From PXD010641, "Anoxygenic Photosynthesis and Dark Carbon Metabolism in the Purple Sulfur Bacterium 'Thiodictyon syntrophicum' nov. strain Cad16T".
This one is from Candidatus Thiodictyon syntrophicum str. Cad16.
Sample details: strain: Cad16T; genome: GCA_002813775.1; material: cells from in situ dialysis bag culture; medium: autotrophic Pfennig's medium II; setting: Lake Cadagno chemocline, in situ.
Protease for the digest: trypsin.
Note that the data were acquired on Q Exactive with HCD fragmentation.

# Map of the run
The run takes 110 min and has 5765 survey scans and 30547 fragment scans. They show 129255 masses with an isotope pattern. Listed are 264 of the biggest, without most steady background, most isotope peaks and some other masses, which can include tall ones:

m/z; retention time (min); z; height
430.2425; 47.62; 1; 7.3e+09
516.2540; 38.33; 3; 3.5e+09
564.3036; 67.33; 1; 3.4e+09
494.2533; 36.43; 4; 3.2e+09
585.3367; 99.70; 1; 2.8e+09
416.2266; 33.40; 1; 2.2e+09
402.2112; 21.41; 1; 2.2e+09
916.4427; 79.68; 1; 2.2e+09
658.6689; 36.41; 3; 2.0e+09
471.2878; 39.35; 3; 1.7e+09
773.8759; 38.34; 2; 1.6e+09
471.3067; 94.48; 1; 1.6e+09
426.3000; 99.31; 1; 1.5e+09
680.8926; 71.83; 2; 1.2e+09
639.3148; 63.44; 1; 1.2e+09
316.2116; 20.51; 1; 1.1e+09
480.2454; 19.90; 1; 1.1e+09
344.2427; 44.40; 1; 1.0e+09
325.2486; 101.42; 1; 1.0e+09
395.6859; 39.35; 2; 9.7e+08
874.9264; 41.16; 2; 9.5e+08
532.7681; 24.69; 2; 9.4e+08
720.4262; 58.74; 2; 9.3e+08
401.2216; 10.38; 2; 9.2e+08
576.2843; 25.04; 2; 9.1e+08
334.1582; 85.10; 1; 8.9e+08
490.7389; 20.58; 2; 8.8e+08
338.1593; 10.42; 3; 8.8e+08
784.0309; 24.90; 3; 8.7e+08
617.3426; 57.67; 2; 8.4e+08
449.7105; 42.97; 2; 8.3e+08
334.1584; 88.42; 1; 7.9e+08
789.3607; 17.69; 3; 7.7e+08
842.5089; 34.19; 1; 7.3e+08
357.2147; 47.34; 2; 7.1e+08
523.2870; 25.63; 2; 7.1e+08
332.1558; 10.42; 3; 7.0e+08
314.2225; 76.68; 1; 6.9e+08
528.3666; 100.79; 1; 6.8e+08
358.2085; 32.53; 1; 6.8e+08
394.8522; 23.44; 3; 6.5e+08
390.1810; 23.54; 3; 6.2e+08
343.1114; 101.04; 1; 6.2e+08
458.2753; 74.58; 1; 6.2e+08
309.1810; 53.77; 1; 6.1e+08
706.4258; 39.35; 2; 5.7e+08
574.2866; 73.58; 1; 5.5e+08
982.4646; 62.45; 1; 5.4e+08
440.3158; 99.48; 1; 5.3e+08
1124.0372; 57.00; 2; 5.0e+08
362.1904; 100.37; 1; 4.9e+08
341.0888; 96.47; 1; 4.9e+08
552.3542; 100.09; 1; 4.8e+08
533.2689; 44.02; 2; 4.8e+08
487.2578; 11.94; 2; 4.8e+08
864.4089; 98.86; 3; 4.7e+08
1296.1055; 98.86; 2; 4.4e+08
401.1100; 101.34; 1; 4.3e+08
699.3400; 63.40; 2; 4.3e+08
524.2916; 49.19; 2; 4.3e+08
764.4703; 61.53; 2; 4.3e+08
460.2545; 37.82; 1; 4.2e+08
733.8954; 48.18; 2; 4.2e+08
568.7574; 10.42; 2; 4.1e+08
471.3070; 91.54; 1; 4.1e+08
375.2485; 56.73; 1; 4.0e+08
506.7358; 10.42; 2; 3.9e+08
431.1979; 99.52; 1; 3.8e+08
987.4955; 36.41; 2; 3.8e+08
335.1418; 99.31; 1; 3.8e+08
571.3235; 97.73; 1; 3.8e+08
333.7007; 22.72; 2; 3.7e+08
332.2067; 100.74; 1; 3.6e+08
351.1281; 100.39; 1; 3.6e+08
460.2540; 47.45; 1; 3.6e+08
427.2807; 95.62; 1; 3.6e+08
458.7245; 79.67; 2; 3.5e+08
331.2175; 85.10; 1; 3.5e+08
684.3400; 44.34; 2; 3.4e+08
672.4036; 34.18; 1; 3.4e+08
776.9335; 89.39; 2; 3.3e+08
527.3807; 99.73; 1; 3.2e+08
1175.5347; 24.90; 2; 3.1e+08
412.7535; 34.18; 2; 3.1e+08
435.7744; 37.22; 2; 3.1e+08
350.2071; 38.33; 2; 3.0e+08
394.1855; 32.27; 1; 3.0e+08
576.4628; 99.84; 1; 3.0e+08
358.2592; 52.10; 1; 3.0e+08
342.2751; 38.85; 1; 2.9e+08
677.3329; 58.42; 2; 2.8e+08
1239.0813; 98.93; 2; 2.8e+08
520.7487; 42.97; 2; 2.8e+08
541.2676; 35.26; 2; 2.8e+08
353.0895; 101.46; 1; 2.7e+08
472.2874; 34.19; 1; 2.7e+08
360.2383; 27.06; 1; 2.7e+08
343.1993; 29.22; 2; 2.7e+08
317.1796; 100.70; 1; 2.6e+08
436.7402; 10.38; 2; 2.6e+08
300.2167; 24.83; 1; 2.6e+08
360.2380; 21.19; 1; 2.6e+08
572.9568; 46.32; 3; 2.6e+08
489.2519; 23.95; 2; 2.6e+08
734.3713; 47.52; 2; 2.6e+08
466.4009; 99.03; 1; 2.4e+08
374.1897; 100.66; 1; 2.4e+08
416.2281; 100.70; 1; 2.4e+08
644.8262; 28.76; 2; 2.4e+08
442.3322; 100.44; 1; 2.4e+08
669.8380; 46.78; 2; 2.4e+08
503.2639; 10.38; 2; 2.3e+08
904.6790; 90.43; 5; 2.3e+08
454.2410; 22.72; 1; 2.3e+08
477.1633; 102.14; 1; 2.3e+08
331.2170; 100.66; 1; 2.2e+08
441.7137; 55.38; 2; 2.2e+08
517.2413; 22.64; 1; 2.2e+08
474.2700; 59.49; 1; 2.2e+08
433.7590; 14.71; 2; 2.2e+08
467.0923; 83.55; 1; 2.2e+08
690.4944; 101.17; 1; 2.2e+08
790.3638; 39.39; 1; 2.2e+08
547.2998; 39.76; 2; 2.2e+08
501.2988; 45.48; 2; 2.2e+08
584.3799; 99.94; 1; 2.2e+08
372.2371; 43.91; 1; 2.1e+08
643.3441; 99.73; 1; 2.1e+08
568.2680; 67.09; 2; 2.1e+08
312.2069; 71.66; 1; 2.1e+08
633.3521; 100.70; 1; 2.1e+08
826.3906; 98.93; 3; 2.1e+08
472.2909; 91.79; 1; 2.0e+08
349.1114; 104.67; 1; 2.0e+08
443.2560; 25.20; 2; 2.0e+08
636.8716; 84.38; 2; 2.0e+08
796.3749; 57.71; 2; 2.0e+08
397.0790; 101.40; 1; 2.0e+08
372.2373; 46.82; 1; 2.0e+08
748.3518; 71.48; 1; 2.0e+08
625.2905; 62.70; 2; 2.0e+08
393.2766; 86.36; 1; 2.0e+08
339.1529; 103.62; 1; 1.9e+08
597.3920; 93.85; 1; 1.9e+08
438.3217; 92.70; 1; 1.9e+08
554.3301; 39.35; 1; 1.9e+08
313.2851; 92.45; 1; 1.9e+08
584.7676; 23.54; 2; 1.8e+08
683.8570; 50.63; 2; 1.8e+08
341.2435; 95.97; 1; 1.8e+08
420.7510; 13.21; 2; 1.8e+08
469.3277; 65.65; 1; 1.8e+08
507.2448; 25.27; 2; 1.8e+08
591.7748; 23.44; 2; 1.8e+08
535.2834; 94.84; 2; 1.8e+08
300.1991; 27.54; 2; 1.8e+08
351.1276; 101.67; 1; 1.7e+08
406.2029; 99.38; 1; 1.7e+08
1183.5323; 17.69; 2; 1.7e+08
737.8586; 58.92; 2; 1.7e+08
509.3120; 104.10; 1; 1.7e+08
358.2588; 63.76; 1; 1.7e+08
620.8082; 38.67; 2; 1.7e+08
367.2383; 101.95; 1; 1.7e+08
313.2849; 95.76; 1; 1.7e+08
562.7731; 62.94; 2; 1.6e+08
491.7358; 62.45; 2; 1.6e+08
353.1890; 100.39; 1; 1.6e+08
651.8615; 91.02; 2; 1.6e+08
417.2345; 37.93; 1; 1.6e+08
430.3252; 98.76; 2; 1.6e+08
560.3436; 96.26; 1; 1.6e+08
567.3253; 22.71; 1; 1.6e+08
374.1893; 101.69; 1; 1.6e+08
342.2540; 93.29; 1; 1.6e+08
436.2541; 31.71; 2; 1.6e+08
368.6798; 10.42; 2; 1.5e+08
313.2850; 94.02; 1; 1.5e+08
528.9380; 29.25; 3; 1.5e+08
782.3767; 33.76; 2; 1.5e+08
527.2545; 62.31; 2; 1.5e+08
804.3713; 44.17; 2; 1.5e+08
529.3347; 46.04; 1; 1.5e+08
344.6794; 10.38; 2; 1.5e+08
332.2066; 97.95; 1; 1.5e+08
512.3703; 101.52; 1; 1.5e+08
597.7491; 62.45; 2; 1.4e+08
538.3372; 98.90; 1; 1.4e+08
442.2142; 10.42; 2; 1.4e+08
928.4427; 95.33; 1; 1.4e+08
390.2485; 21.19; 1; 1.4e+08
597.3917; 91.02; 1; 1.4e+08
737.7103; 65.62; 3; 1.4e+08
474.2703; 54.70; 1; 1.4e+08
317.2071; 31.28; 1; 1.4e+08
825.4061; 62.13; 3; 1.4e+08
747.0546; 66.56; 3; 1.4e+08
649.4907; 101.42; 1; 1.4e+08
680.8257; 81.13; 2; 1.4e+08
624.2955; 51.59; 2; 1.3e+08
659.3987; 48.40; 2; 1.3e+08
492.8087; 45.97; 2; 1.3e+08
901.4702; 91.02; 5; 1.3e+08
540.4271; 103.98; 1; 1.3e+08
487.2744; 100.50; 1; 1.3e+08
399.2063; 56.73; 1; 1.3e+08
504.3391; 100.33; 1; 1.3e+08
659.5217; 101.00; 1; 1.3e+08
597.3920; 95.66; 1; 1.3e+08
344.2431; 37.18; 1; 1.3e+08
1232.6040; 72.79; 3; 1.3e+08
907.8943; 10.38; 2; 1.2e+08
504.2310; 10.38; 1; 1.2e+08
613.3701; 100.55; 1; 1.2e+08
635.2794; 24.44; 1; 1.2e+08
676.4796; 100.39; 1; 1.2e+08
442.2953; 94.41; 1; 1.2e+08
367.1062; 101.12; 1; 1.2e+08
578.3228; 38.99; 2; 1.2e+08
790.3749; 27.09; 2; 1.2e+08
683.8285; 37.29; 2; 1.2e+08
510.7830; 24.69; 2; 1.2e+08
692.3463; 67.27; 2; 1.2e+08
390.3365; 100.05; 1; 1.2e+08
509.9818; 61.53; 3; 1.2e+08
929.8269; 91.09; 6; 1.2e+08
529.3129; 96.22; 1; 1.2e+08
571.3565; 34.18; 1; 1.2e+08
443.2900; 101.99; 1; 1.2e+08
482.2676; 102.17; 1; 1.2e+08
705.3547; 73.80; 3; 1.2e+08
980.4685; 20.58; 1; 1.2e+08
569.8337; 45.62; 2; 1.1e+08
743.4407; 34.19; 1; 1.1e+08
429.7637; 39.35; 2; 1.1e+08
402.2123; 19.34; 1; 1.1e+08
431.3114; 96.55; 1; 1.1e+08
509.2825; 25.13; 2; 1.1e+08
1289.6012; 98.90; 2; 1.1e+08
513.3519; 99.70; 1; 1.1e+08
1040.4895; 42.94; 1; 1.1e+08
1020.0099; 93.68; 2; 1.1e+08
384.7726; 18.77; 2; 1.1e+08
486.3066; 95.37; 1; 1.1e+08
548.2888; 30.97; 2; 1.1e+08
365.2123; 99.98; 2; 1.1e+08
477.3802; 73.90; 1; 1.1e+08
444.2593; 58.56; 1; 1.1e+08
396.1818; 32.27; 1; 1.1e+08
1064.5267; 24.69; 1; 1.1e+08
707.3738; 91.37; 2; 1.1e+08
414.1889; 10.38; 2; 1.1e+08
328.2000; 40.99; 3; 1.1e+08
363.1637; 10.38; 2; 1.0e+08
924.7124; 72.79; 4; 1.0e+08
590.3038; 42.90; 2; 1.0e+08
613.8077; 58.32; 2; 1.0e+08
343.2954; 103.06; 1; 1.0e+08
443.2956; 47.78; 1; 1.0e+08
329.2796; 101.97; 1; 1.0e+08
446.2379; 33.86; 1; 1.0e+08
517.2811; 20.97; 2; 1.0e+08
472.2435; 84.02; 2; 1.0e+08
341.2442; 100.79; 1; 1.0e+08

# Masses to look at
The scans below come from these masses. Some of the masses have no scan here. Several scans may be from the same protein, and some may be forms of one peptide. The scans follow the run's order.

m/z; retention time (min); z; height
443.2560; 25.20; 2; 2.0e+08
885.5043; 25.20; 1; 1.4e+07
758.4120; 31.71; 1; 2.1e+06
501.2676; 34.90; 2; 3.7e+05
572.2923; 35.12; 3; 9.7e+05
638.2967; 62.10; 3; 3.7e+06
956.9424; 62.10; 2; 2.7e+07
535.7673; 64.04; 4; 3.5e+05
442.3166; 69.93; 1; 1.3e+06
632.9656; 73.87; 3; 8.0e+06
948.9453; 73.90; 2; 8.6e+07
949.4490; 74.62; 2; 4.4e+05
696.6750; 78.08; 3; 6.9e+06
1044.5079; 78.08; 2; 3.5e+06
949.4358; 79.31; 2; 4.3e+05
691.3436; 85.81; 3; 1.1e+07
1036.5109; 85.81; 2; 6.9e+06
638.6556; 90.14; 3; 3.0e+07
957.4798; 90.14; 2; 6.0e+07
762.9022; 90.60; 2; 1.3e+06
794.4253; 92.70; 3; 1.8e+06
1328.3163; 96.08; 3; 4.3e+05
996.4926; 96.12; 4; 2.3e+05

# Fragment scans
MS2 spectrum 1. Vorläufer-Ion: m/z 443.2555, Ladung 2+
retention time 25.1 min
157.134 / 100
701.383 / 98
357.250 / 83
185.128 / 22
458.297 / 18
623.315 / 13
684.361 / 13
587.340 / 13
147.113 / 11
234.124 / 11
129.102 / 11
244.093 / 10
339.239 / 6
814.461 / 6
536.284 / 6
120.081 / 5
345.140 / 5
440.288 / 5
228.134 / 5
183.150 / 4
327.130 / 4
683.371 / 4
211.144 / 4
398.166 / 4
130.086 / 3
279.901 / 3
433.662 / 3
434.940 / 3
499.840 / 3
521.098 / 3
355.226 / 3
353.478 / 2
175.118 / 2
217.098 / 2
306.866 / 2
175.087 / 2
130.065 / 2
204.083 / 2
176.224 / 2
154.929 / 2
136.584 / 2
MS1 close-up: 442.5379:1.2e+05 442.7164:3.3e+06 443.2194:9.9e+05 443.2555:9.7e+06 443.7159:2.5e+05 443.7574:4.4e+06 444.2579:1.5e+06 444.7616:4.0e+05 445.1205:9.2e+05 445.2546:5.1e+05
Annotated peaks:
147.113 → y1+ +K
357.250 → y3+ +PL
458.297 → y4+ +T
587.340 → y5+ +E
701.383 → y6+ +N
814.461 → y7+ +L
185.128 → b2+ +AL
129.102 → y1-H2O+
130.086 → y1-NH3+
339.239 → y3-H2O+
440.288 → y4-H2O+
683.371 → y6-H2O+
684.361 → y6-NH3+
157.134 → a2+
183.150 → internal PL-CO
211.144 → internal PL
228.134 → internal LN
244.093 → internal NE
327.130 → internal NET-H2O
345.140 → internal NET
Possible peptides:
1. ALNETPLK: 0.99
Protein: RNA-binding protein (THSYN_07605, A0A2K8U601, Candidatus Thiodictyon)

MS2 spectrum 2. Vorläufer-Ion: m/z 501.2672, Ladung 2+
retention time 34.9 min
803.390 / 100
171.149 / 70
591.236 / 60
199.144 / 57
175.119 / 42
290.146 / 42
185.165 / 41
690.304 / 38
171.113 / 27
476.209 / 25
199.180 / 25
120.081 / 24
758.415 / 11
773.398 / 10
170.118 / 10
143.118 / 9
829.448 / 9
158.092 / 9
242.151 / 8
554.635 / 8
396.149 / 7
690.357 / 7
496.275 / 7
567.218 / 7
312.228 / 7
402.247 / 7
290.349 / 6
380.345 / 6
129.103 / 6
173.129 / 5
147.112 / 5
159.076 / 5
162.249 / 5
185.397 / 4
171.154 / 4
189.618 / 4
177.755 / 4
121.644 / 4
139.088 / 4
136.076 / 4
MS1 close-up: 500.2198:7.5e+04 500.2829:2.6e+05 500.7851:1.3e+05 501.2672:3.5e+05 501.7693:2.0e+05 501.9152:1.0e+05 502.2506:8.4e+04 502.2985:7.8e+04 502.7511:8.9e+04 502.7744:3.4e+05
Annotated peaks:
175.119 → y1+ +R
290.146 → y2+ +D
476.209 → y4+ +AD
591.236 → y5+ +D
690.304 → y6+ +V
803.390 → y7+ +L
199.144 → b2+ +VV
312.228 → b3+ +L
158.092 → y1-NH3+
171.149 → a2+
Possible peptides:
1. VVLVDADDR: 0.99
Protein: Isopentenyl-diphosphate Delta-isomerase (idi, A0A2K8UIH9, Candidatus Thiodictyon)

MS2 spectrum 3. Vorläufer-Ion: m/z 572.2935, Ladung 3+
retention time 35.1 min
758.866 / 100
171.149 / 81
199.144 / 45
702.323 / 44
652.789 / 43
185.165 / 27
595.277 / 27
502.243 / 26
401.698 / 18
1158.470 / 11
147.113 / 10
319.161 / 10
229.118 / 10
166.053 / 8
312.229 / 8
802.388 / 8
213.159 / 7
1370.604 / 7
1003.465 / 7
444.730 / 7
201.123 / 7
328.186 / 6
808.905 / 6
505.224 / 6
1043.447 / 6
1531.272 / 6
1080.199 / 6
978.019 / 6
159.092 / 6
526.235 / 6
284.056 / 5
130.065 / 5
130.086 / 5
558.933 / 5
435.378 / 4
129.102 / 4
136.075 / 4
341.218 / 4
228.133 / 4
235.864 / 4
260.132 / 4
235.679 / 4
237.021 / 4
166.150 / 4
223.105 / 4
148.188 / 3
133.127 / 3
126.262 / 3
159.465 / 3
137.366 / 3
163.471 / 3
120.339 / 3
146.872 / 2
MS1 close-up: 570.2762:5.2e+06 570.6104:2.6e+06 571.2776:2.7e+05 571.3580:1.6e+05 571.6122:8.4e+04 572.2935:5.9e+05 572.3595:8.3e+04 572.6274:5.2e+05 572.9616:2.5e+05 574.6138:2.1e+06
Annotated peaks:
147.113 → y1+ +K
319.161 → y3+ +GD
505.224 → y5+ +GE
444.730 → y8++ +RVQ
502.243 → y9++ +D
595.277 → y11++ +AD
652.789 → y12++ +D
702.323 → y13++ +V
758.866 → y14++ +L
199.144 → b2+ +VV
312.229 → b3+ +L
129.102 → y1-H2O+
130.086 → y1-NH3+
171.149 → a2+
185.165 → internal VL-CO
213.159 → internal VL
228.133 → internal VQ
328.186 → internal LVD
Possible peptides:
1. VVLVDADDRVQGEGDK: 0.99
Protein: Isopentenyl-diphosphate Delta-isomerase (idi, A0A2K8UIH9, Candidatus Thiodictyon)

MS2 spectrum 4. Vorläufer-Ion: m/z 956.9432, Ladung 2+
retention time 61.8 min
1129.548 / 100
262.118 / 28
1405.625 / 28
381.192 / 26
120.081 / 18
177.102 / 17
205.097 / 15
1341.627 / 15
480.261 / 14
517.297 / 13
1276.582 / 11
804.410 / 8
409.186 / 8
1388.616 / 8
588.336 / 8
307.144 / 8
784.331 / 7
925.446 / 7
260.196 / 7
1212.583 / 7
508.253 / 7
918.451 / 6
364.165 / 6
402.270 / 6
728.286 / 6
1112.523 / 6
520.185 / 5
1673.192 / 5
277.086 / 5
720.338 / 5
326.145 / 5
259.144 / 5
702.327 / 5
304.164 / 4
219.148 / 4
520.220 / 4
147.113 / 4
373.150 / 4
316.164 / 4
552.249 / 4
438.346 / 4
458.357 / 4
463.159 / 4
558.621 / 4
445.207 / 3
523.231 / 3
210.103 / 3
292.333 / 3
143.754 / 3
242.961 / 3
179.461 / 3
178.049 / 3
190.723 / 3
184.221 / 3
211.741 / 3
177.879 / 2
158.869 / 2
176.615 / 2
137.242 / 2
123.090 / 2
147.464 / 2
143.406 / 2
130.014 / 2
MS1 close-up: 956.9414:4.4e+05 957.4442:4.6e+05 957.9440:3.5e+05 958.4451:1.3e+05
Annotated peaks:
147.113 → y1+ +K
260.196 → y2+ +I
402.270 → y4+ +AA
517.297 → y5+ +D
588.336 → y6+ +A
804.410 → y8+ +SE
918.451 → y9+ +N
1129.548 → y11+ +PN
1276.582 → y12+ +M[Oxidation]
1405.625 → y13+ +E
205.097 → b2+ +GF
262.118 → b3+ +G
409.186 → b4+ +F
508.253 → b5+ +V
784.331 → b7+ +EM[Oxidation]
1112.523 → y11-NH3+
1212.583 → y12-CH4SO+
1341.627 → y13-CH4SO+
720.338 → b7-CH4SO+
177.102 → a2+
381.192 → a4+
480.261 → a5+
277.086 → internal EM[Oxidation]
304.164 → internal GFV
326.145 → internal PNN
120.081 → imm(F)
Possible peptides:
1. GFGFVEM[Oxidation]PNNSEADAAIK: 0.99
Protein: RNA-binding protein (THSYN_07605, A0A2K8U601, Candidatus Thiodictyon)

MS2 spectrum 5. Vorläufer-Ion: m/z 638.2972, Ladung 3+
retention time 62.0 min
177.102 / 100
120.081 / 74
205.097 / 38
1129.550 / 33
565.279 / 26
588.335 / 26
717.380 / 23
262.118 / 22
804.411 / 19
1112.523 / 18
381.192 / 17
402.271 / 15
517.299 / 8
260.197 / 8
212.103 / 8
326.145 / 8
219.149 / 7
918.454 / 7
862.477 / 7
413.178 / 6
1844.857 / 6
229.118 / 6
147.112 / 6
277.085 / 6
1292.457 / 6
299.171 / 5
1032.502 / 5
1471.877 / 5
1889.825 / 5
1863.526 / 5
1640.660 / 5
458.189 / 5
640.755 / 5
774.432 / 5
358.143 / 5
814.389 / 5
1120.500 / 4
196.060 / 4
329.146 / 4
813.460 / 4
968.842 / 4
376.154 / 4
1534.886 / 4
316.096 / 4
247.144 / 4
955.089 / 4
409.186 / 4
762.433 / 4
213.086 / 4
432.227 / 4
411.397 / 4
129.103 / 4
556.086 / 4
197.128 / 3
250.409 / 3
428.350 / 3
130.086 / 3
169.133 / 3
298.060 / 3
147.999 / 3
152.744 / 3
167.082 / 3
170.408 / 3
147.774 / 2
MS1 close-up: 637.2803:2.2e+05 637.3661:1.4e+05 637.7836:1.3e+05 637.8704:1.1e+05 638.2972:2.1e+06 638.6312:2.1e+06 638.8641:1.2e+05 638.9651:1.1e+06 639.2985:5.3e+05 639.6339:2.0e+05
The same neutral mass as scan 4, at another charge and at about the same time. Recurring here: that scan's y1+, y2+, y4+, y5+, y6+, y8+, y9+ and y11+.
Annotated peaks:
147.112 → y1+ +K
260.197 → y2+ +I
402.271 → y4+ +AA
517.299 → y5+ +D
588.335 → y6+ +A
717.380 → y7+ +E
804.411 → y8+ +S
918.454 → y9+ +N
1032.502 → y10+ +N
1129.550 → y11+ +P
565.279 → y11++
205.097 → b2+ +GF
262.118 → b3+ +G
409.186 → b4+ +F
129.103 → y1-H2O+
130.086 → y1-NH3+
1112.523 → y11-NH3+
177.102 → a2+
381.192 → a4+
212.103 → internal PN
219.149 → internal FV-CO
229.118 → internal VE
247.144 → internal FV
277.085 → internal EM[Oxidation]
326.145 → internal PNN
329.146 → internal ADAA
358.143 → internal VEM[Oxidation]-H2O
376.154 → internal VEM[Oxidation]
413.178 → internal PNNS
120.081 → imm(F)
Possible peptides:
1. GFGFVEM[Oxidation]PNNSEADAAIK: 0.99
Protein: RNA-binding protein (THSYN_07605, A0A2K8U601, Candidatus Thiodictyon)

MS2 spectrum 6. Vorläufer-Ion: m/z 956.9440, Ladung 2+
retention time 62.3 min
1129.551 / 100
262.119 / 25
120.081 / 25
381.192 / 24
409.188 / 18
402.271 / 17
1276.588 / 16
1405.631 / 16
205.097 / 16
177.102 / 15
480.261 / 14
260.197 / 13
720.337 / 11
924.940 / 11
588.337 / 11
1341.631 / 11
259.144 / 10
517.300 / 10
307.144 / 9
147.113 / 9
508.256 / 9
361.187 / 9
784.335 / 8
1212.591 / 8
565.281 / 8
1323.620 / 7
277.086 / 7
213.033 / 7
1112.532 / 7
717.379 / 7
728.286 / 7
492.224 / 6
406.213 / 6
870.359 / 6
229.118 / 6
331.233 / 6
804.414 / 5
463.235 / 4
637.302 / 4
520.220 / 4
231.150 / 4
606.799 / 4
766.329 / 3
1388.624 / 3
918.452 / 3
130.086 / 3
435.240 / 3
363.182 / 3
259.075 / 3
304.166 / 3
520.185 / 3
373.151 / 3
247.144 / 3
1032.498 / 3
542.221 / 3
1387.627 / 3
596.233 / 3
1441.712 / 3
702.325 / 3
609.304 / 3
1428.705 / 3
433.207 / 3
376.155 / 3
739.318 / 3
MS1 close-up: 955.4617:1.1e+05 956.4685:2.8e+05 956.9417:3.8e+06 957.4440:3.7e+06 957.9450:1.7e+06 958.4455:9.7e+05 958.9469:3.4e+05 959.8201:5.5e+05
The same precursor as scan 4. Recurring here: that scan's y4+, y5+, y6+, y8+, y9+, y11+, y12+ and y13+.
Annotated peaks:
147.113 → y1+ +K
260.197 → y2+ +I
331.233 → y3+ +A
402.271 → y4+ +A
517.300 → y5+ +D
588.337 → y6+ +A
717.379 → y7+ +E
804.414 → y8+ +S
918.452 → y9+ +N
1032.498 → y10+ +N
1129.551 → y11+ +P
565.281 → y11++
1276.588 → y12+ +M[Oxidation]
1405.631 → y13+ +E
205.097 → b2+ +GF
262.119 → b3+ +G
409.188 → b4+ +F
508.256 → b5+ +V
637.302 → b6+ +E
784.335 → b7+ +M[Oxidation]
130.086 → y1-NH3+
1112.532 → y11-NH3+
1212.591 → y12-CH4SO+
1341.631 → y13-CH4SO+
1387.627 → y13-H2O+
720.337 → b7-CH4SO+
766.329 → b7-H2O+
177.102 → a2+
381.192 → a4+
480.261 → a5+
609.304 → a6+
924.940 → precursor-CH4SO++
229.118 → internal VE
247.144 → internal FV
259.075 → internal EM[Oxidation]-H2O
277.086 → internal EM[Oxidation]
304.166 → internal GFV
376.155 → internal VEM[Oxidation]
433.207 → internal GFVE
542.221 → internal PNNSE
120.081 → imm(F)
1388.624 → y13-H2O+ 13C
Possible peptides:
1. GFGFVEM[Oxidation]PNNSEADAAIK: 0.99
Protein: RNA-binding protein (THSYN_07605, A0A2K8U601, Candidatus Thiodictyon)

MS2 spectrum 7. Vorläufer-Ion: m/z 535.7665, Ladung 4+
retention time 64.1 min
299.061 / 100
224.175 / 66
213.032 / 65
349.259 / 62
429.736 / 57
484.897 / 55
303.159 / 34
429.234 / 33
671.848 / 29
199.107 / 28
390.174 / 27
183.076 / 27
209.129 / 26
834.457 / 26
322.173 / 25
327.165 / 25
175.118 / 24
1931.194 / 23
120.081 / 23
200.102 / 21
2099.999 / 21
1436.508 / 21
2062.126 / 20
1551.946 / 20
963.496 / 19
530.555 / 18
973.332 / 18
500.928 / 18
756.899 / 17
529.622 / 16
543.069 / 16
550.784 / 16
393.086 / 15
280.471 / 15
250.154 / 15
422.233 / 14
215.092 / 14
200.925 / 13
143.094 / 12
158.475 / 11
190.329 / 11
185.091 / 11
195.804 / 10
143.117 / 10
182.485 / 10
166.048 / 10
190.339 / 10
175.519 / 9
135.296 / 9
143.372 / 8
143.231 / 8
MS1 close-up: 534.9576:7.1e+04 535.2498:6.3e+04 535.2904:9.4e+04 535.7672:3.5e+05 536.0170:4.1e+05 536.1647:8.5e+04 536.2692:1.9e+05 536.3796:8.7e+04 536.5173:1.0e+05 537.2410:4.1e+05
Annotated peaks:
175.118 → y1+ +R
834.457 → y6+
963.496 → y7+ +E
550.784 → y8++ +H
671.848 → y10++ +IE
756.899 → y12++ +GL
200.102 → b2+ +AQ
183.076 → b2-NH3+
120.081 → imm(F)
Possible peptides:
1. AQDPESGLIEHEYLHVFR: 0.90
Protein: Isopentenyl-diphosphate Delta-isomerase (idi, A0A2K8UIH9, Candidatus Thiodictyon)

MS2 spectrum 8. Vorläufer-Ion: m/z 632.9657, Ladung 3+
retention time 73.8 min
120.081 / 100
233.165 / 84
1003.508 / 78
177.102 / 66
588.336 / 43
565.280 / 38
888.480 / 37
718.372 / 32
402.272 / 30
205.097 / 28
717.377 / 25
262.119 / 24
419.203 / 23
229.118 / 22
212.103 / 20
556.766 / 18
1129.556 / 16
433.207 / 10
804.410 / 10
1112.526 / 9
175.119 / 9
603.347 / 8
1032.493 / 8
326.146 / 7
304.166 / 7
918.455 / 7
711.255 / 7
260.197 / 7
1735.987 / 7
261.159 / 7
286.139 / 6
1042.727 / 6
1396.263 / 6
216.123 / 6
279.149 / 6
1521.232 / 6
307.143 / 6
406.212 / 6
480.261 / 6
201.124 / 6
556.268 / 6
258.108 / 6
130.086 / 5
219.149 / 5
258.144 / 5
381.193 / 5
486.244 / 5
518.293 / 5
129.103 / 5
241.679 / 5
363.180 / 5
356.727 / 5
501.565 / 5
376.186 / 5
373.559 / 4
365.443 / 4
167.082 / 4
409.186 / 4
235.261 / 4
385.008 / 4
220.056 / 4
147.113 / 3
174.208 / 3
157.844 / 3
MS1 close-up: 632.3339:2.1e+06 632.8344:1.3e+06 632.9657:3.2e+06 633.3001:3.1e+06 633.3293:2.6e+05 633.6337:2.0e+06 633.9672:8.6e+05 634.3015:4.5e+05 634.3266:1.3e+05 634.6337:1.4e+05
Against scan 5, this peptide measures about 15.99 Da lighter. The peaks in common include scan 5's y4+, y6+, y7+, y8+, y9+, y10+, y11+ and y11++.
Annotated peaks:
147.113 → y1+ +K
260.197 → y2+ +I
402.272 → y4+ +AA
588.336 → y6+ +AD
717.377 → y7+ +E
804.410 → y8+ +S
918.455 → y9+ +N
1032.493 → y10+ +N
1129.556 → y11+ +P
565.280 → y11++
205.097 → b2+ +GF
262.119 → b3+ +G
409.186 → b4+ +F
129.103 → y1-H2O+
130.086 → y1-NH3+
1112.526 → y11-NH3+
556.268 → y11-H2O++
556.766 → y11-NH3++
177.102 → a2+
381.193 → a4+
201.124 → internal VE-CO
212.103 → internal PN
229.118 → internal VE
258.108 → internal ADA
304.166 → internal GFV
326.146 → internal PNN
376.186 → internal FVE
433.207 → internal GFVE
120.081 → imm(F)
Possible peptides:
1. GFGFVEMPNNSEADAAIK: 0.99
Protein: RNA-binding protein (THSYN_07605, A0A2K8U601, Candidatus Thiodictyon)

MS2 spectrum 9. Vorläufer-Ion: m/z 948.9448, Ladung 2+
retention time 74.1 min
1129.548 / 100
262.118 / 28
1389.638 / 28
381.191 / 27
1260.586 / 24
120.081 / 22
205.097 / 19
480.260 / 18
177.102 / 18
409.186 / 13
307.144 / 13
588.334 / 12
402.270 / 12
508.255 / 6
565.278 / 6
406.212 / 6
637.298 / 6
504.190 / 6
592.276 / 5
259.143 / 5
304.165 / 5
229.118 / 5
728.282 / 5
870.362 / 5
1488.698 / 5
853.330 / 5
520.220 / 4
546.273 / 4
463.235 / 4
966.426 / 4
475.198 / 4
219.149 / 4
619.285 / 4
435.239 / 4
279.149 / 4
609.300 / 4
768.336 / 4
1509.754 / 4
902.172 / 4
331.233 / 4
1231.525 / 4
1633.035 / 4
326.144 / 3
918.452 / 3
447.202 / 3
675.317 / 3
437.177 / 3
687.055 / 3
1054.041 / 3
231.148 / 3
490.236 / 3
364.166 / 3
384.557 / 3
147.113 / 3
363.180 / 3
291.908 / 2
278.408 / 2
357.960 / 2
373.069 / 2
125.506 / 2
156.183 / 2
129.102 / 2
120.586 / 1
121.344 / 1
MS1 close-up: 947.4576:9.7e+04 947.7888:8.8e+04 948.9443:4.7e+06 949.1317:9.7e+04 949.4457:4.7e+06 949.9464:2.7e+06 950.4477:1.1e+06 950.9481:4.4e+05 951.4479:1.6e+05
Same neutral mass as scan 8, in a different charge state and at about the same time. Recurring here: scan 8's b3+, b4+, y1+, y4+, y6+, y9+, y11+ and y11++.
Annotated peaks:
147.113 → y1+ +K
331.233 → y3+ +AI
402.270 → y4+ +A
588.334 → y6+ +AD
918.452 → y9+ +NSE
1129.548 → y11+ +PN
565.278 → y11++
1260.586 → y12+ +M
1389.638 → y13+ +E
1488.698 → y14+ +V
205.097 → b2+ +GF
262.118 → b3+ +G
409.186 → b4+ +F
508.255 → b5+ +V
637.298 → b6+ +E
768.336 → b7+ +M
129.102 → y1-H2O+
619.285 → b6-H2O+
177.102 → a2+
381.191 → a4+
480.260 → a5+
609.300 → a6+
229.118 → internal VE
304.165 → internal GFV
326.144 → internal PNN
120.081 → imm(F)
Possible peptides:
1. GFGFVEMPNNSEADAAIK: 0.99
Protein: RNA-binding protein (THSYN_07605, A0A2K8U601, Candidatus Thiodictyon)

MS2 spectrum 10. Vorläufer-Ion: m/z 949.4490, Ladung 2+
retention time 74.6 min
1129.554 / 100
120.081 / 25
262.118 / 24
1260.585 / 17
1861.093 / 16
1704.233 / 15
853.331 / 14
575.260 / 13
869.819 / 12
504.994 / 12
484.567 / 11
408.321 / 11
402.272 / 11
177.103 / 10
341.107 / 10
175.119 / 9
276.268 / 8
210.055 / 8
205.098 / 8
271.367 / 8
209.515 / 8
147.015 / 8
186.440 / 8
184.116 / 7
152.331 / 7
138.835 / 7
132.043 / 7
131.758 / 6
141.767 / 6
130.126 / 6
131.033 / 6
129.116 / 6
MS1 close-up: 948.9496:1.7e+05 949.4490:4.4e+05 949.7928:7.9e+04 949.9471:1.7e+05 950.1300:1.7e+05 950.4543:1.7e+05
Annotated peaks:
402.272 → y4+
1129.554 → y11+
1260.585 → y12+ +M
205.098 → b2+ +GF
262.118 → b3+ +G
177.103 → a2+
120.081 → imm(F)
Possible peptides:
1. GFGFVEMPNNSEADAAIK at M+1: 0.90
Protein: RNA-binding protein (THSYN_07605, A0A2K8U601, Candidatus Thiodictyon)

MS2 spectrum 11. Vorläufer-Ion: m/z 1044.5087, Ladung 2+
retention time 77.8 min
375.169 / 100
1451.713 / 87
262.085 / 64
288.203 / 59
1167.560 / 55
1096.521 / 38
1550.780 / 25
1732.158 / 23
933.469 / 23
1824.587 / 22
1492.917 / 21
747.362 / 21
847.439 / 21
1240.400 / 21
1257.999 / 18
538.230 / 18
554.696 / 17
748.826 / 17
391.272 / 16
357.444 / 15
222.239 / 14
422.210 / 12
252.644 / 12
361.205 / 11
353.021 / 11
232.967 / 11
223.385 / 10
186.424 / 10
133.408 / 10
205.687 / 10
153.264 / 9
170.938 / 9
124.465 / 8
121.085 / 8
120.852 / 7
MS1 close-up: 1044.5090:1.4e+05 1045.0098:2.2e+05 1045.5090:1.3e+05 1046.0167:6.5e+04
Annotated peaks:
288.203 → y2+ +LR
747.362 → y6+
933.469 → y8+ +SV
1096.521 → y9+ +Y
1167.560 → y10+ +A
1451.713 → y13+ +GNL
1550.780 → y14+ +V
262.085 → b2+ +M[Oxidation]N
375.169 → b3+ +I
538.230 → b4+ +Y
Possible peptides:
1. M[Oxidation]NIYVGNLAYSVTQDDLR: 0.99
Protein: RNA-binding protein (THSYN_07605, A0A2K8U601, Candidatus Thiodictyon)

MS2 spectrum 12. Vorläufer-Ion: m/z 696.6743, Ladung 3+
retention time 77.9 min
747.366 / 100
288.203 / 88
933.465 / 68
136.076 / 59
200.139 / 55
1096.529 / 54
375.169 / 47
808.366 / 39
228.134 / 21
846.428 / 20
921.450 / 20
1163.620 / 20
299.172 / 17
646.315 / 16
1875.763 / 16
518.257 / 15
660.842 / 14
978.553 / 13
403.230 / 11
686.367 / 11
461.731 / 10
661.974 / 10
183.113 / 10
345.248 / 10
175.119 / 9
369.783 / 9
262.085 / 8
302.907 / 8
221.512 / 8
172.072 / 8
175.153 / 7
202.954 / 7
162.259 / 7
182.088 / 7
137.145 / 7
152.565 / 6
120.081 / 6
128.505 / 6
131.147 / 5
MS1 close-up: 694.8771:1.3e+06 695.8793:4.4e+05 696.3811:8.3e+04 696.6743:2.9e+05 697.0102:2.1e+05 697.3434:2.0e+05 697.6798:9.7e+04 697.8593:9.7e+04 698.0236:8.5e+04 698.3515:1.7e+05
Same neutral mass as scan 11, in a different charge state and at about the same time. The peaks in common include that scan's b2+, b3+, y2+, y6+, y8+ and y9+.
Annotated peaks:
175.119 → y1+ +R
288.203 → y2+ +L
403.230 → y3+ +D
518.257 → y4+ +D
646.315 → y5+ +Q
747.366 → y6+ +T
846.428 → y7+ +V
933.465 → y8+ +S
1096.529 → y9+ +Y
262.085 → b2+ +M[Oxidation]N
375.169 → b3+ +I
808.366 → b7+
921.450 → b8+ +L
172.072 → internal GN
200.139 → internal NI-CO
228.134 → internal NI
299.172 → internal NLA
136.076 → imm(Y)
Possible peptides:
1. M[Oxidation]NIYVGNLAYSVTQDDLR: 0.99
Protein: RNA-binding protein (THSYN_07605, A0A2K8U601, Candidatus Thiodictyon)

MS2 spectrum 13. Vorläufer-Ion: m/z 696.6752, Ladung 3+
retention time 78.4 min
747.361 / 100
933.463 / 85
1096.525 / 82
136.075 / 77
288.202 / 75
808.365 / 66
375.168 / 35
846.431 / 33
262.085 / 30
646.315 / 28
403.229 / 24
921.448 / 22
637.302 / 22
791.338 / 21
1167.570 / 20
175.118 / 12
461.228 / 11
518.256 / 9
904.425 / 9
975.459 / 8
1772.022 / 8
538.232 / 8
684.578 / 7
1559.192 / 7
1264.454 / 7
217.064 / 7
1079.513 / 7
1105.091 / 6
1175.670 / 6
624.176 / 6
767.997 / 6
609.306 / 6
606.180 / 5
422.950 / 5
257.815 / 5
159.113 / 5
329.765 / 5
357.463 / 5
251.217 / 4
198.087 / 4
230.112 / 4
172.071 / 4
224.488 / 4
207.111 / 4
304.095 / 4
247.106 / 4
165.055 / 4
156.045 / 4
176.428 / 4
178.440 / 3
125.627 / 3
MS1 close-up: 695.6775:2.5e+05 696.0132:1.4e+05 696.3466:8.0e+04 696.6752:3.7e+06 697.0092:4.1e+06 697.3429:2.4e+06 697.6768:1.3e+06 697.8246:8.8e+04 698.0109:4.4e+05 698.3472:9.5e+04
Same neutral mass as scan 11, in a different charge state. Recurring here: scan 11's b2+, b3+, b4+, y2+, y6+, y8+, y9+ and y10+.
Annotated peaks:
175.118 → y1+ +R
288.202 → y2+ +L
403.229 → y3+ +D
518.256 → y4+ +D
646.315 → y5+ +Q
747.361 → y6+ +T
846.431 → y7+ +V
933.463 → y8+ +S
1096.525 → y9+ +Y
1167.570 → y10+ +A
262.085 → b2+ +M[Oxidation]N
375.168 → b3+ +I
538.232 → b4+ +Y
637.302 → b5+ +V
808.365 → b7+ +GN
921.448 → b8+ +L
198.087 → b2-CH4SO+
791.338 → b7-NH3+
904.425 → b8-NH3+
975.459 → b9-NH3+
609.306 → a5+
172.071 → internal GN
230.112 → internal TQ
136.075 → imm(Y)
Possible peptides:
1. M[Oxidation]NIYVGNLAYSVTQDDLR: 0.99
Protein: RNA-binding protein (THSYN_07605, A0A2K8U601, Candidatus Thiodictyon)

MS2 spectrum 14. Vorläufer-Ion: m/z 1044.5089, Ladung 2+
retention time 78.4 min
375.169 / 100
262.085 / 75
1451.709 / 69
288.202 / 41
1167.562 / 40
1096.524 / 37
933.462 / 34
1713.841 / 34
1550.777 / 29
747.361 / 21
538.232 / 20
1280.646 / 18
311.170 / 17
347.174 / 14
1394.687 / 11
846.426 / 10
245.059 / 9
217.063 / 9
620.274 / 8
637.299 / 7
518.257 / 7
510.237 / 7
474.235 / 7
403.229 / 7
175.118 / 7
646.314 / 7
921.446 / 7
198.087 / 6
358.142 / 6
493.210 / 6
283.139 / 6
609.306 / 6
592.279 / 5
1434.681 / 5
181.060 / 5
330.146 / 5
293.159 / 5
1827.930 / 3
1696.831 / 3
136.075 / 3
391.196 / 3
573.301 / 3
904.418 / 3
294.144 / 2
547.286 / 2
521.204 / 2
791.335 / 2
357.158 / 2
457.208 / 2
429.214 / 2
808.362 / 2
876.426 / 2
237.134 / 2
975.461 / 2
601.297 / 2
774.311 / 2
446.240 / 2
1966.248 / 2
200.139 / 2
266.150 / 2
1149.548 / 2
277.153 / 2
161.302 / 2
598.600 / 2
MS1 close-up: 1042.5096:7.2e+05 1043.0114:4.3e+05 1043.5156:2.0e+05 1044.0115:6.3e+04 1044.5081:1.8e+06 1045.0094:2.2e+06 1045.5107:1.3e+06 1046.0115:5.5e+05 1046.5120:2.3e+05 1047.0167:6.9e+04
Same precursor as scan 11. Shared peaks include scan 11's b4+, y2+, y6+, y8+, y9+, y10+, y13+ and y14+.
Annotated peaks:
175.118 → y1+ +R
288.202 → y2+ +L
403.229 → y3+ +D
518.257 → y4+ +D
646.314 → y5+ +Q
747.361 → y6+ +T
846.426 → y7+ +V
933.462 → y8+ +S
1096.524 → y9+ +Y
1167.562 → y10+ +A
1280.646 → y11+ +L
1394.687 → y12+ +N
1451.709 → y13+ +G
1550.777 → y14+ +V
1713.841 → y15+ +Y
262.085 → b2+ +M[Oxidation]N
375.169 → b3+ +I
538.232 → b4+ +Y
637.299 → b5+ +V
808.362 → b7+ +GN
921.446 → b8+ +L
1149.548 → y10-H2O+
1434.681 → y13-NH3+
198.087 → b2-CH4SO+
245.059 → b2-NH3+
311.170 → b3-CH4SO+
357.158 → b3-H2O+
358.142 → b3-NH3+
474.235 → b4-CH4SO+
521.204 → b4-NH3+
573.301 → b5-CH4SO+
620.274 → b5-NH3+
791.335 → b7-NH3+
904.418 → b8-NH3+
975.461 → b9-NH3+
347.174 → a3+
510.237 → a4+
609.306 → a5+
277.153 → internal IY
391.196 → internal NIY
136.075 → imm(Y)
Possible peptides:
1. M[Oxidation]NIYVGNLAYSVTQDDLR: 0.98
Protein: RNA-binding protein (THSYN_07605, A0A2K8U601, Candidatus Thiodictyon)

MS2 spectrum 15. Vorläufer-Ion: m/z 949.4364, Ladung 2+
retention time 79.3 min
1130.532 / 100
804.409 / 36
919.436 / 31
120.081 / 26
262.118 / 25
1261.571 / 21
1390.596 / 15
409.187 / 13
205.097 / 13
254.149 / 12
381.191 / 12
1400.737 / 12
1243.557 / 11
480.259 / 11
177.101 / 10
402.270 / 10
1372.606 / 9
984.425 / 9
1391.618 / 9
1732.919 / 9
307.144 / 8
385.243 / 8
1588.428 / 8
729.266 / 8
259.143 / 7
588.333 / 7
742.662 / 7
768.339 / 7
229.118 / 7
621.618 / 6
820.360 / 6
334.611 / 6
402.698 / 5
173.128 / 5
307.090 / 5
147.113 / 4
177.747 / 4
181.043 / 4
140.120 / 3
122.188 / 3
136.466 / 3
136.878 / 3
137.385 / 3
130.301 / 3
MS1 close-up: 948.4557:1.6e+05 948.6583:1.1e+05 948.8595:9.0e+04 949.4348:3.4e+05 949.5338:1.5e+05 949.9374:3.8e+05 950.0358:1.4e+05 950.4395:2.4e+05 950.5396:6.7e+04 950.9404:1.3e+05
Relative to scan 8, this peptide measures about 0.98 Da heavier. Recurring here: that scan's b2+, b3+, b4+, y1+, y4+, y6+ and y8+. Shifted by that mass: scan 8's y9+ to 919.436, y11+ to 1130.532.
Annotated peaks:
147.113 → y1+ +K
402.270 → y4+ +AAI
588.333 → y6+ +AD
804.409 → y8+ +SE
919.436 → y9+ +N[Deamidated]
1130.532 → y11+ +PN
1261.571 → y12+ +M
205.097 → b2+ +GF
262.118 → b3+ +G
409.187 → b4+ +F
768.339 → b7+ +VEM
385.243 → y4-NH3+
1243.557 → y12-H2O+
1372.606 → y13-H2O+
177.101 → a2+
381.191 → a4+
229.118 → internal VE
120.081 → imm(F)
Possible peptides:
1. GFGFVEMPNN[Deamidated]SEADAAIK: 0.98
Protein: RNA-binding protein (THSYN_07605, A0A2K8U601, Candidatus Thiodictyon)

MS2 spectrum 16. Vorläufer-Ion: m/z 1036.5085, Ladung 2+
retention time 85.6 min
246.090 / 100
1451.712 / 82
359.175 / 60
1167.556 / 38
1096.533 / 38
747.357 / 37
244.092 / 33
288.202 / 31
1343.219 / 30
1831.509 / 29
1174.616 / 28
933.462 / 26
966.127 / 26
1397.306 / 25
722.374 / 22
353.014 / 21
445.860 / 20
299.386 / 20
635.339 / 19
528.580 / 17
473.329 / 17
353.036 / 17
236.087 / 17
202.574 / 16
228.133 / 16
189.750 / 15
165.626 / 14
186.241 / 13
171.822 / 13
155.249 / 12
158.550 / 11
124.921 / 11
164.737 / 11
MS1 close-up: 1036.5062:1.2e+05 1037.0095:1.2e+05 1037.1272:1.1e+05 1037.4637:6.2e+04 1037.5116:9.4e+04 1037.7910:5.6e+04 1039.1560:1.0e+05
Compared with scan 12, the neutral mass is about 16.00 Da lighter. Shared peaks include that scan's y2+, y6+, y8+ and y9+. Moved by the same mass: that scan's b2+ to 246.090, b3+ to 359.175.
Annotated peaks:
288.202 → y2+ +LR
747.357 → y6+
933.462 → y8+ +SV
1096.533 → y9+ +Y
1167.556 → y10+ +A
1451.712 → y13+ +GNL
246.090 → b2+ +MN
359.175 → b3+ +I
228.133 → internal NI
244.092 → internal QD
Possible peptides:
1. MNIYVGNLAYSVTQDDLR: 0.90
Protein: RNA-binding protein (THSYN_07605, A0A2K8U601, Candidatus Thiodictyon)

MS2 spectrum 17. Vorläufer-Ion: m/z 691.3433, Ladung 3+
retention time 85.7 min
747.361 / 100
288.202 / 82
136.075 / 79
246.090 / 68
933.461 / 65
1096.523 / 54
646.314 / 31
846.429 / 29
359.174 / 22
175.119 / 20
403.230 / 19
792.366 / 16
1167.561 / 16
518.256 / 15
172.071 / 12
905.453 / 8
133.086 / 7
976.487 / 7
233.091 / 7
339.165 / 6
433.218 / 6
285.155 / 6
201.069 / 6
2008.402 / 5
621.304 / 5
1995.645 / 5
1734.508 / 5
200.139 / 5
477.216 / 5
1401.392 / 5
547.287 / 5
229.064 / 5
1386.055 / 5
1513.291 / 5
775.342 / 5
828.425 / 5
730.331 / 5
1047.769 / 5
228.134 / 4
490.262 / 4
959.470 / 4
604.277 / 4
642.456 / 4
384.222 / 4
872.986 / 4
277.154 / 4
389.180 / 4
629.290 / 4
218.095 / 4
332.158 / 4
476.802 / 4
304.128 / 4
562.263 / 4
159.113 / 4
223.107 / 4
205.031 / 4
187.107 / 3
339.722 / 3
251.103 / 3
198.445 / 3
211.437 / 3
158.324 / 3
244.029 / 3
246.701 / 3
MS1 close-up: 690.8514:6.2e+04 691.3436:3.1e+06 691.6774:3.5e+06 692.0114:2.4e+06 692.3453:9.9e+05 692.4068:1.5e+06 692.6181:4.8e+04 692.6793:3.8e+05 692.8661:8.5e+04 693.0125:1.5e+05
The same neutral mass as scan 16, in a different charge state and at about the same time. Shared peaks include that scan's b2+, b3+, y2+, y6+, y8+, y9+ and y10+.
Annotated peaks:
175.119 → y1+ +R
288.202 → y2+ +L
403.230 → y3+ +D
518.256 → y4+ +D
646.314 → y5+ +Q
747.361 → y6+ +T
846.429 → y7+ +V
933.461 → y8+ +S
1096.523 → y9+ +Y
1167.561 → y10+ +A
246.090 → b2+ +MN
359.174 → b3+ +I
621.304 → b5+ +YV
792.366 → b7+ +GN
905.453 → b8+ +L
976.487 → b9+ +A
629.290 → y5-NH3+
730.331 → y6-NH3+
828.425 → y7-H2O+
229.064 → b2-NH3+
604.277 → b5-NH3+
775.342 → b7-NH3+
959.470 → b9-NH3+
218.095 → a2+
159.113 → internal SV-CO
172.071 → internal GN
187.107 → internal SV
200.139 → internal NI-CO
223.107 → internal YS-CO
228.134 → internal NI
233.091 → internal YS-H2O
251.103 → internal YS
277.154 → internal IY
285.155 → internal GNL
384.222 → internal VGNL
490.262 → internal NIYV
136.075 → imm(Y)
Possible peptides:
1. MNIYVGNLAYSVTQDDLR: 0.99
Protein: RNA-binding protein (THSYN_07605, A0A2K8U601, Candidatus Thiodictyon)

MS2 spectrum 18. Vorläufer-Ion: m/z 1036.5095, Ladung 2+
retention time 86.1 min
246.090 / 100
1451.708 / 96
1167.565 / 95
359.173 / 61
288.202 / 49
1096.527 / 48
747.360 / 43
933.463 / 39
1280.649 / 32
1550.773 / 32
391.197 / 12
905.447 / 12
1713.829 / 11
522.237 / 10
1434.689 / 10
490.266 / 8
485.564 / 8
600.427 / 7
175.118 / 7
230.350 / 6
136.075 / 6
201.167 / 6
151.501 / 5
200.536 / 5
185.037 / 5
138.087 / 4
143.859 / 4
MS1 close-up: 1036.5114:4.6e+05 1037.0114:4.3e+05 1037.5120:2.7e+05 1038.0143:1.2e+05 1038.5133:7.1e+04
Same precursor as scan 16. The peaks in common include that scan's b2+, b3+, y2+, y6+, y8+, y9+, y10+ and y13+.
Annotated peaks:
175.118 → y1+ +R
288.202 → y2+ +L
747.360 → y6+
933.463 → y8+ +SV
1096.527 → y9+ +Y
1167.565 → y10+ +A
1280.649 → y11+ +L
1451.708 → y13+ +GN
1550.773 → y14+ +V
1713.829 → y15+ +Y
246.090 → b2+ +MN
359.173 → b3+ +I
522.237 → b4+ +Y
905.447 → b8+
1434.689 → y13-NH3+
391.197 → internal NIY
490.266 → internal NIYV
136.075 → imm(Y)
Possible peptides:
1. MNIYVGNLAYSVTQDDLR: 0.99
Protein: RNA-binding protein (THSYN_07605, A0A2K8U601, Candidatus Thiodictyon)

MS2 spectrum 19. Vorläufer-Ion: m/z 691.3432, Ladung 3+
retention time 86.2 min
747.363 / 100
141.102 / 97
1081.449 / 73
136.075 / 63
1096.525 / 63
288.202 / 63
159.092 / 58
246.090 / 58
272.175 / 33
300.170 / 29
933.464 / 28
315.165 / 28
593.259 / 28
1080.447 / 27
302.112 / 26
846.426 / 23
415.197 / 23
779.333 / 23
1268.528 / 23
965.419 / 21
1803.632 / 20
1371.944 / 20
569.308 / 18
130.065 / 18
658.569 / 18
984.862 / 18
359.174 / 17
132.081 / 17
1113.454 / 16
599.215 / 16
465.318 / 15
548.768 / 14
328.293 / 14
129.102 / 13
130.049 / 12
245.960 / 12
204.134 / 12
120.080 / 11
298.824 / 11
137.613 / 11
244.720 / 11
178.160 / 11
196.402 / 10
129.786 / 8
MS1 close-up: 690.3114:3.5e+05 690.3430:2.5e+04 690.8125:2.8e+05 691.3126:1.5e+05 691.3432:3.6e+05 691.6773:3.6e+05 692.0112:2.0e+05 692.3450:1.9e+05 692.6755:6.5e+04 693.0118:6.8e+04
Same precursor as scan 17. Shared peaks include that scan's b2+, b3+, y2+, y6+, y7+, y8+ and y9+.
Annotated peaks:
288.202 → y2+ +LR
747.363 → y6+
846.426 → y7+ +V
933.464 → y8+ +S
1096.525 → y9+ +Y
548.768 → y9++
246.090 → b2+ +MN
359.174 → b3+ +I
136.075 → imm(Y)
Possible peptides:
1. MNIYVGNLAYSVTQDDLR: 0.90
Protein: RNA-binding protein (THSYN_07605, A0A2K8U601, Candidatus Thiodictyon)

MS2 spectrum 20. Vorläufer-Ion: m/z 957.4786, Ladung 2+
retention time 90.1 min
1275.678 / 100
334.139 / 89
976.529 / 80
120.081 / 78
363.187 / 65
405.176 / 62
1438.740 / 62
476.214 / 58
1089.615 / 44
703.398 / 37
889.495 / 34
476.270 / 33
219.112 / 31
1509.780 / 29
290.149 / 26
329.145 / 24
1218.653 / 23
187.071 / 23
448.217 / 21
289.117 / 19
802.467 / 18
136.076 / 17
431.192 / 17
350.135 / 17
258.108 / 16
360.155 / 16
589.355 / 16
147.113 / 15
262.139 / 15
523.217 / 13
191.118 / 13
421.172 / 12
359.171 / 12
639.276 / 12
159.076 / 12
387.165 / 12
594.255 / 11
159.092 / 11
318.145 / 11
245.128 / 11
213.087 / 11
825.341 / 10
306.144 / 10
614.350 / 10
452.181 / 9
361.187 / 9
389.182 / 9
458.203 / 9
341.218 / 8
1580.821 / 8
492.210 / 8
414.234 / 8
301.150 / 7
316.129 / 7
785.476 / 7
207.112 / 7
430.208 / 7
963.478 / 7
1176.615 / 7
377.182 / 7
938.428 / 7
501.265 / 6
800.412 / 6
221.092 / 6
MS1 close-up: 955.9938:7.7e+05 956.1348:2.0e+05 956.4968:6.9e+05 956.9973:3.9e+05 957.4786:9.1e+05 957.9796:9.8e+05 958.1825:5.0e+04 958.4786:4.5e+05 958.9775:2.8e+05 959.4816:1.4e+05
Annotated peaks:
147.113 → y1+ +K
262.139 → y2+ +D
363.187 → y3+ +T
476.270 → y4+ +I
589.355 → y5+ +L
703.398 → y6+ +N
802.467 → y7+ +V
889.495 → y8+ +S
976.529 → y9+ +S
1089.615 → y10+ +I
1218.653 → y11+ +E
1275.678 → y12+ +G
1438.740 → y13+ +Y
1509.780 → y14+ +A
1580.821 → y15+ +A
187.071 → b2+ +DA
334.139 → b3+ +F
405.176 → b4+ +A
476.214 → b5+ +A
639.276 → b6+ +Y
825.341 → b8+ +GE
938.428 → b9+ +I
316.129 → b3-H2O+
387.165 → b4-H2O+
458.203 → b5-H2O+
159.076 → a2+
306.144 → a3+
377.182 → a4+
448.217 → a5+
191.118 → internal AF-CO
219.112 → internal AF
221.092 → internal YG
290.149 → internal AFA
301.150 → internal SVN
341.218 → internal NLI
350.135 → internal YGE
361.187 → internal AFAA
414.234 → internal SVNL
421.172 → internal AYGE
120.081 → imm(F)
136.076 → imm(Y)
Possible peptides:
1. DAFAAYGEISSVNLITDK: 0.99
Protein: RNA-binding protein (THSYN_07605, A0A2K8U601, Candidatus Thiodictyon)

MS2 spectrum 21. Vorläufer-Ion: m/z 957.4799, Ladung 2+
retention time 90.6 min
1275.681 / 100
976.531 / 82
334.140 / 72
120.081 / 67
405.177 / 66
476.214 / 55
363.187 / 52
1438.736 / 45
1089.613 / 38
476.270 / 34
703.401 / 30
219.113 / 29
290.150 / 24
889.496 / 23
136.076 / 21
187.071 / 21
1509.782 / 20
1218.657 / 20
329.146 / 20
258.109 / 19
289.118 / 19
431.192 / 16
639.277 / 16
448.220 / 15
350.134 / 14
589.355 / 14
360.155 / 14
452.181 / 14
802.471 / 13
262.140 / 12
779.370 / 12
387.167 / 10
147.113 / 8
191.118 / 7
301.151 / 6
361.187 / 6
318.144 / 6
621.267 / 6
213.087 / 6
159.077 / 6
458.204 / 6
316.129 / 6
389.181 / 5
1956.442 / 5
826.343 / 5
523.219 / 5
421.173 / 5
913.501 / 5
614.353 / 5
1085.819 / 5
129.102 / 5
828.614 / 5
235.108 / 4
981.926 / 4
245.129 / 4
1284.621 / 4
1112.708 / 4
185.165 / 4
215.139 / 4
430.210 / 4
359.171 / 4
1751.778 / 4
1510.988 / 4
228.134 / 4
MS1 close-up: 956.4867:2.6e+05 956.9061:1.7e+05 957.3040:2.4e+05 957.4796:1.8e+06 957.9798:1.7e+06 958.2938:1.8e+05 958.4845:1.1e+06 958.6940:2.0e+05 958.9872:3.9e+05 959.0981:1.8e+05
Same precursor as scan 20. Recurring here: scan 20's y7+, y8+, y9+, y10+, y11+, y12+, y13+ and y14+.
Annotated peaks:
147.113 → y1+ +K
262.140 → y2+ +D
363.187 → y3+ +T
476.270 → y4+ +I
589.355 → y5+ +L
703.401 → y6+ +N
802.471 → y7+ +V
889.496 → y8+ +S
976.531 → y9+ +S
1089.613 → y10+ +I
1218.657 → y11+ +E
1275.681 → y12+ +G
1438.736 → y13+ +Y
1509.782 → y14+ +A
187.071 → b2+ +DA
334.140 → b3+ +F
405.177 → b4+ +A
476.214 → b5+ +A
639.277 → b6+ +Y
129.102 → y1-H2O+
316.129 → b3-H2O+
387.167 → b4-H2O+
458.204 → b5-H2O+
621.267 → b6-H2O+
159.077 → a2+
448.220 → a5+
191.118 → internal AF-CO
215.139 → internal IT
219.113 → internal AF
228.134 → internal NL
235.108 → internal AY
290.150 → internal AFA
301.151 → internal SVN
350.134 → internal YGE
361.187 → internal AFAA
421.173 → internal AYGE
120.081 → imm(F)
136.076 → imm(Y)
Possible peptides:
1. DAFAAYGEISSVNLITDK: 0.99
Protein: RNA-binding protein (THSYN_07605, A0A2K8U601, Candidatus Thiodictyon)

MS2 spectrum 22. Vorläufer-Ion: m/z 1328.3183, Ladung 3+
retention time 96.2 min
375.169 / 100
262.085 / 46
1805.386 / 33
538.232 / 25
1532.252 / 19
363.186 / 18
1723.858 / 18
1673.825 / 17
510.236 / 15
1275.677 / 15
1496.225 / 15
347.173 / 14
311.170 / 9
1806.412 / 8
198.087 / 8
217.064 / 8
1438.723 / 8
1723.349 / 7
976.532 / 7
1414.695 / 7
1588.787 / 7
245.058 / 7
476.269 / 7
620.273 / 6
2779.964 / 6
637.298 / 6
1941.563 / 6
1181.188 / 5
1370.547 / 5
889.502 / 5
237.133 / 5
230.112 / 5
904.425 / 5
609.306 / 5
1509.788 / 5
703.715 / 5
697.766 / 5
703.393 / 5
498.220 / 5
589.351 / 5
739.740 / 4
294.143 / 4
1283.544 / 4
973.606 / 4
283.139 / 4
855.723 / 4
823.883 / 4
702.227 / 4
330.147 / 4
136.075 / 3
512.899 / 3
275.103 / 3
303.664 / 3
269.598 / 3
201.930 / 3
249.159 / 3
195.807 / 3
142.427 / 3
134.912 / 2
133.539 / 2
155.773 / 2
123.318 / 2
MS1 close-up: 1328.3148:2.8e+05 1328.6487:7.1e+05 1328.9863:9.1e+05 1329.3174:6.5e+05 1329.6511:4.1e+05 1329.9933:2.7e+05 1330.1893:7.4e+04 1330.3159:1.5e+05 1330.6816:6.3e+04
Compared with scan 13, the neutral mass is about 1894.93 Da heavier. The peaks in common include that scan's b2+, b3+, b4+ and b5+.
Annotated peaks:
363.186 → y3+ +TDK
476.269 → y4+ +I
589.351 → y5+ +L
703.393 → y6+ +N
889.502 → y8+ +SV
976.532 → y9+ +S
1275.677 → y12+ +GEI
1438.723 → y13+ +Y
1509.788 → y14+ +A
1414.695 → y26++
1496.225 → y27++ +Y
1673.825 → y31++
1723.349 → y32++ +V
262.085 → b2+ +M[Oxidation]N
375.169 → b3+ +I
538.232 → b4+ +Y
637.298 → b5+ +V
198.087 → b2-CH4SO+
245.058 → b2-NH3+
311.170 → b3-CH4SO+
620.273 → b5-NH3+
904.425 → b8-NH3+
347.173 → a3+
510.236 → a4+
609.306 → a5+
230.112 → internal TQ
136.075 → imm(Y)
1723.858 → y32++ 13C
Possible peptides:
1. M[Oxidation]NIYVGNLAYSVTQDDLRDAFAAYGEISSVNLITDK: 0.90
Protein: RNA-binding protein (THSYN_07605, A0A2K8U601, Candidatus Thiodictyon)

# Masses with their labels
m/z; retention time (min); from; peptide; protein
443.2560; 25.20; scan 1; ALNETPLK; RNA-binding protein (A0A2K8U601)
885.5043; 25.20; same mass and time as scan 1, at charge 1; ALNETPLK; RNA-binding protein (A0A2K8U601)
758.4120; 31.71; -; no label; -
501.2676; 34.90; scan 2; VVLVDADDR; idi
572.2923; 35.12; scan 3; VVLVDADDRVQGEGDK; idi
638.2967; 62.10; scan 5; GFGFVEM[Oxidation]PNNSEADAAIK; RNA-binding protein (A0A2K8U601)
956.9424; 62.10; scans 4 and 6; GFGFVEM[Oxidation]PNNSEADAAIK; RNA-binding protein (A0A2K8U601)
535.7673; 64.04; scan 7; AQDPESGLIEHEYLHVFR; idi
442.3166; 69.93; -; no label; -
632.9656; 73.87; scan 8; GFGFVEMPNNSEADAAIK; RNA-binding protein (A0A2K8U601)
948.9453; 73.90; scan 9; GFGFVEMPNNSEADAAIK; RNA-binding protein (A0A2K8U601)
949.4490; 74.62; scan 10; GFGFVEMPNNSEADAAIK at M+1; RNA-binding protein (A0A2K8U601)
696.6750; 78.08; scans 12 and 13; M[Oxidation]NIYVGNLAYSVTQDDLR; RNA-binding protein (A0A2K8U601)
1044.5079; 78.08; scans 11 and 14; M[Oxidation]NIYVGNLAYSVTQDDLR; RNA-binding protein (A0A2K8U601)
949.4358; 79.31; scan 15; GFGFVEMPNN[Deamidated]SEADAAIK; RNA-binding protein (A0A2K8U601)
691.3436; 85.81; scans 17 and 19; MNIYVGNLAYSVTQDDLR; RNA-binding protein (A0A2K8U601)
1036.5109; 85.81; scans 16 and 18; MNIYVGNLAYSVTQDDLR; RNA-binding protein (A0A2K8U601)
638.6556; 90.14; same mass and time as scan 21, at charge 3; DAFAAYGEISSVNLITDK; RNA-binding protein (A0A2K8U601)
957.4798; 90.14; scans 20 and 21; DAFAAYGEISSVNLITDK; RNA-binding protein (A0A2K8U601)
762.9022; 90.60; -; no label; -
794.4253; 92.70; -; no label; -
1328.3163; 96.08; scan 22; M[Oxidation]NIYVGNLAYSVTQDDLRDAFAAYGEISSVNLITDK; RNA-binding protein (A0A2K8U601)
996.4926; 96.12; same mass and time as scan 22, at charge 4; M[Oxidation]NIYVGNLAYSVTQDDLRDAFAAYGEISSVNLITDK; RNA-binding protein (A0A2K8U601)

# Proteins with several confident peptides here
- Scans 1, 4, 5, 6, 8, 9, 10, 11, 12, 13, 14, 15, 16, 17, 18, 19, 20, 21 and 22: 5 peptides of RNA-binding protein (THSYN_07605, A0A2K8U601, Candidatus Thiodictyon). These scans cover residues 1-36 and 43-68 of its 90 residues.
- Scans 2, 3 and 7: 3 peptides of Isopentenyl-diphosphate Delta-isomerase (idi, A0A2K8UIH9, Candidatus Thiodictyon). These scans cover residues 26-41 and 123-140 of its 194 residues.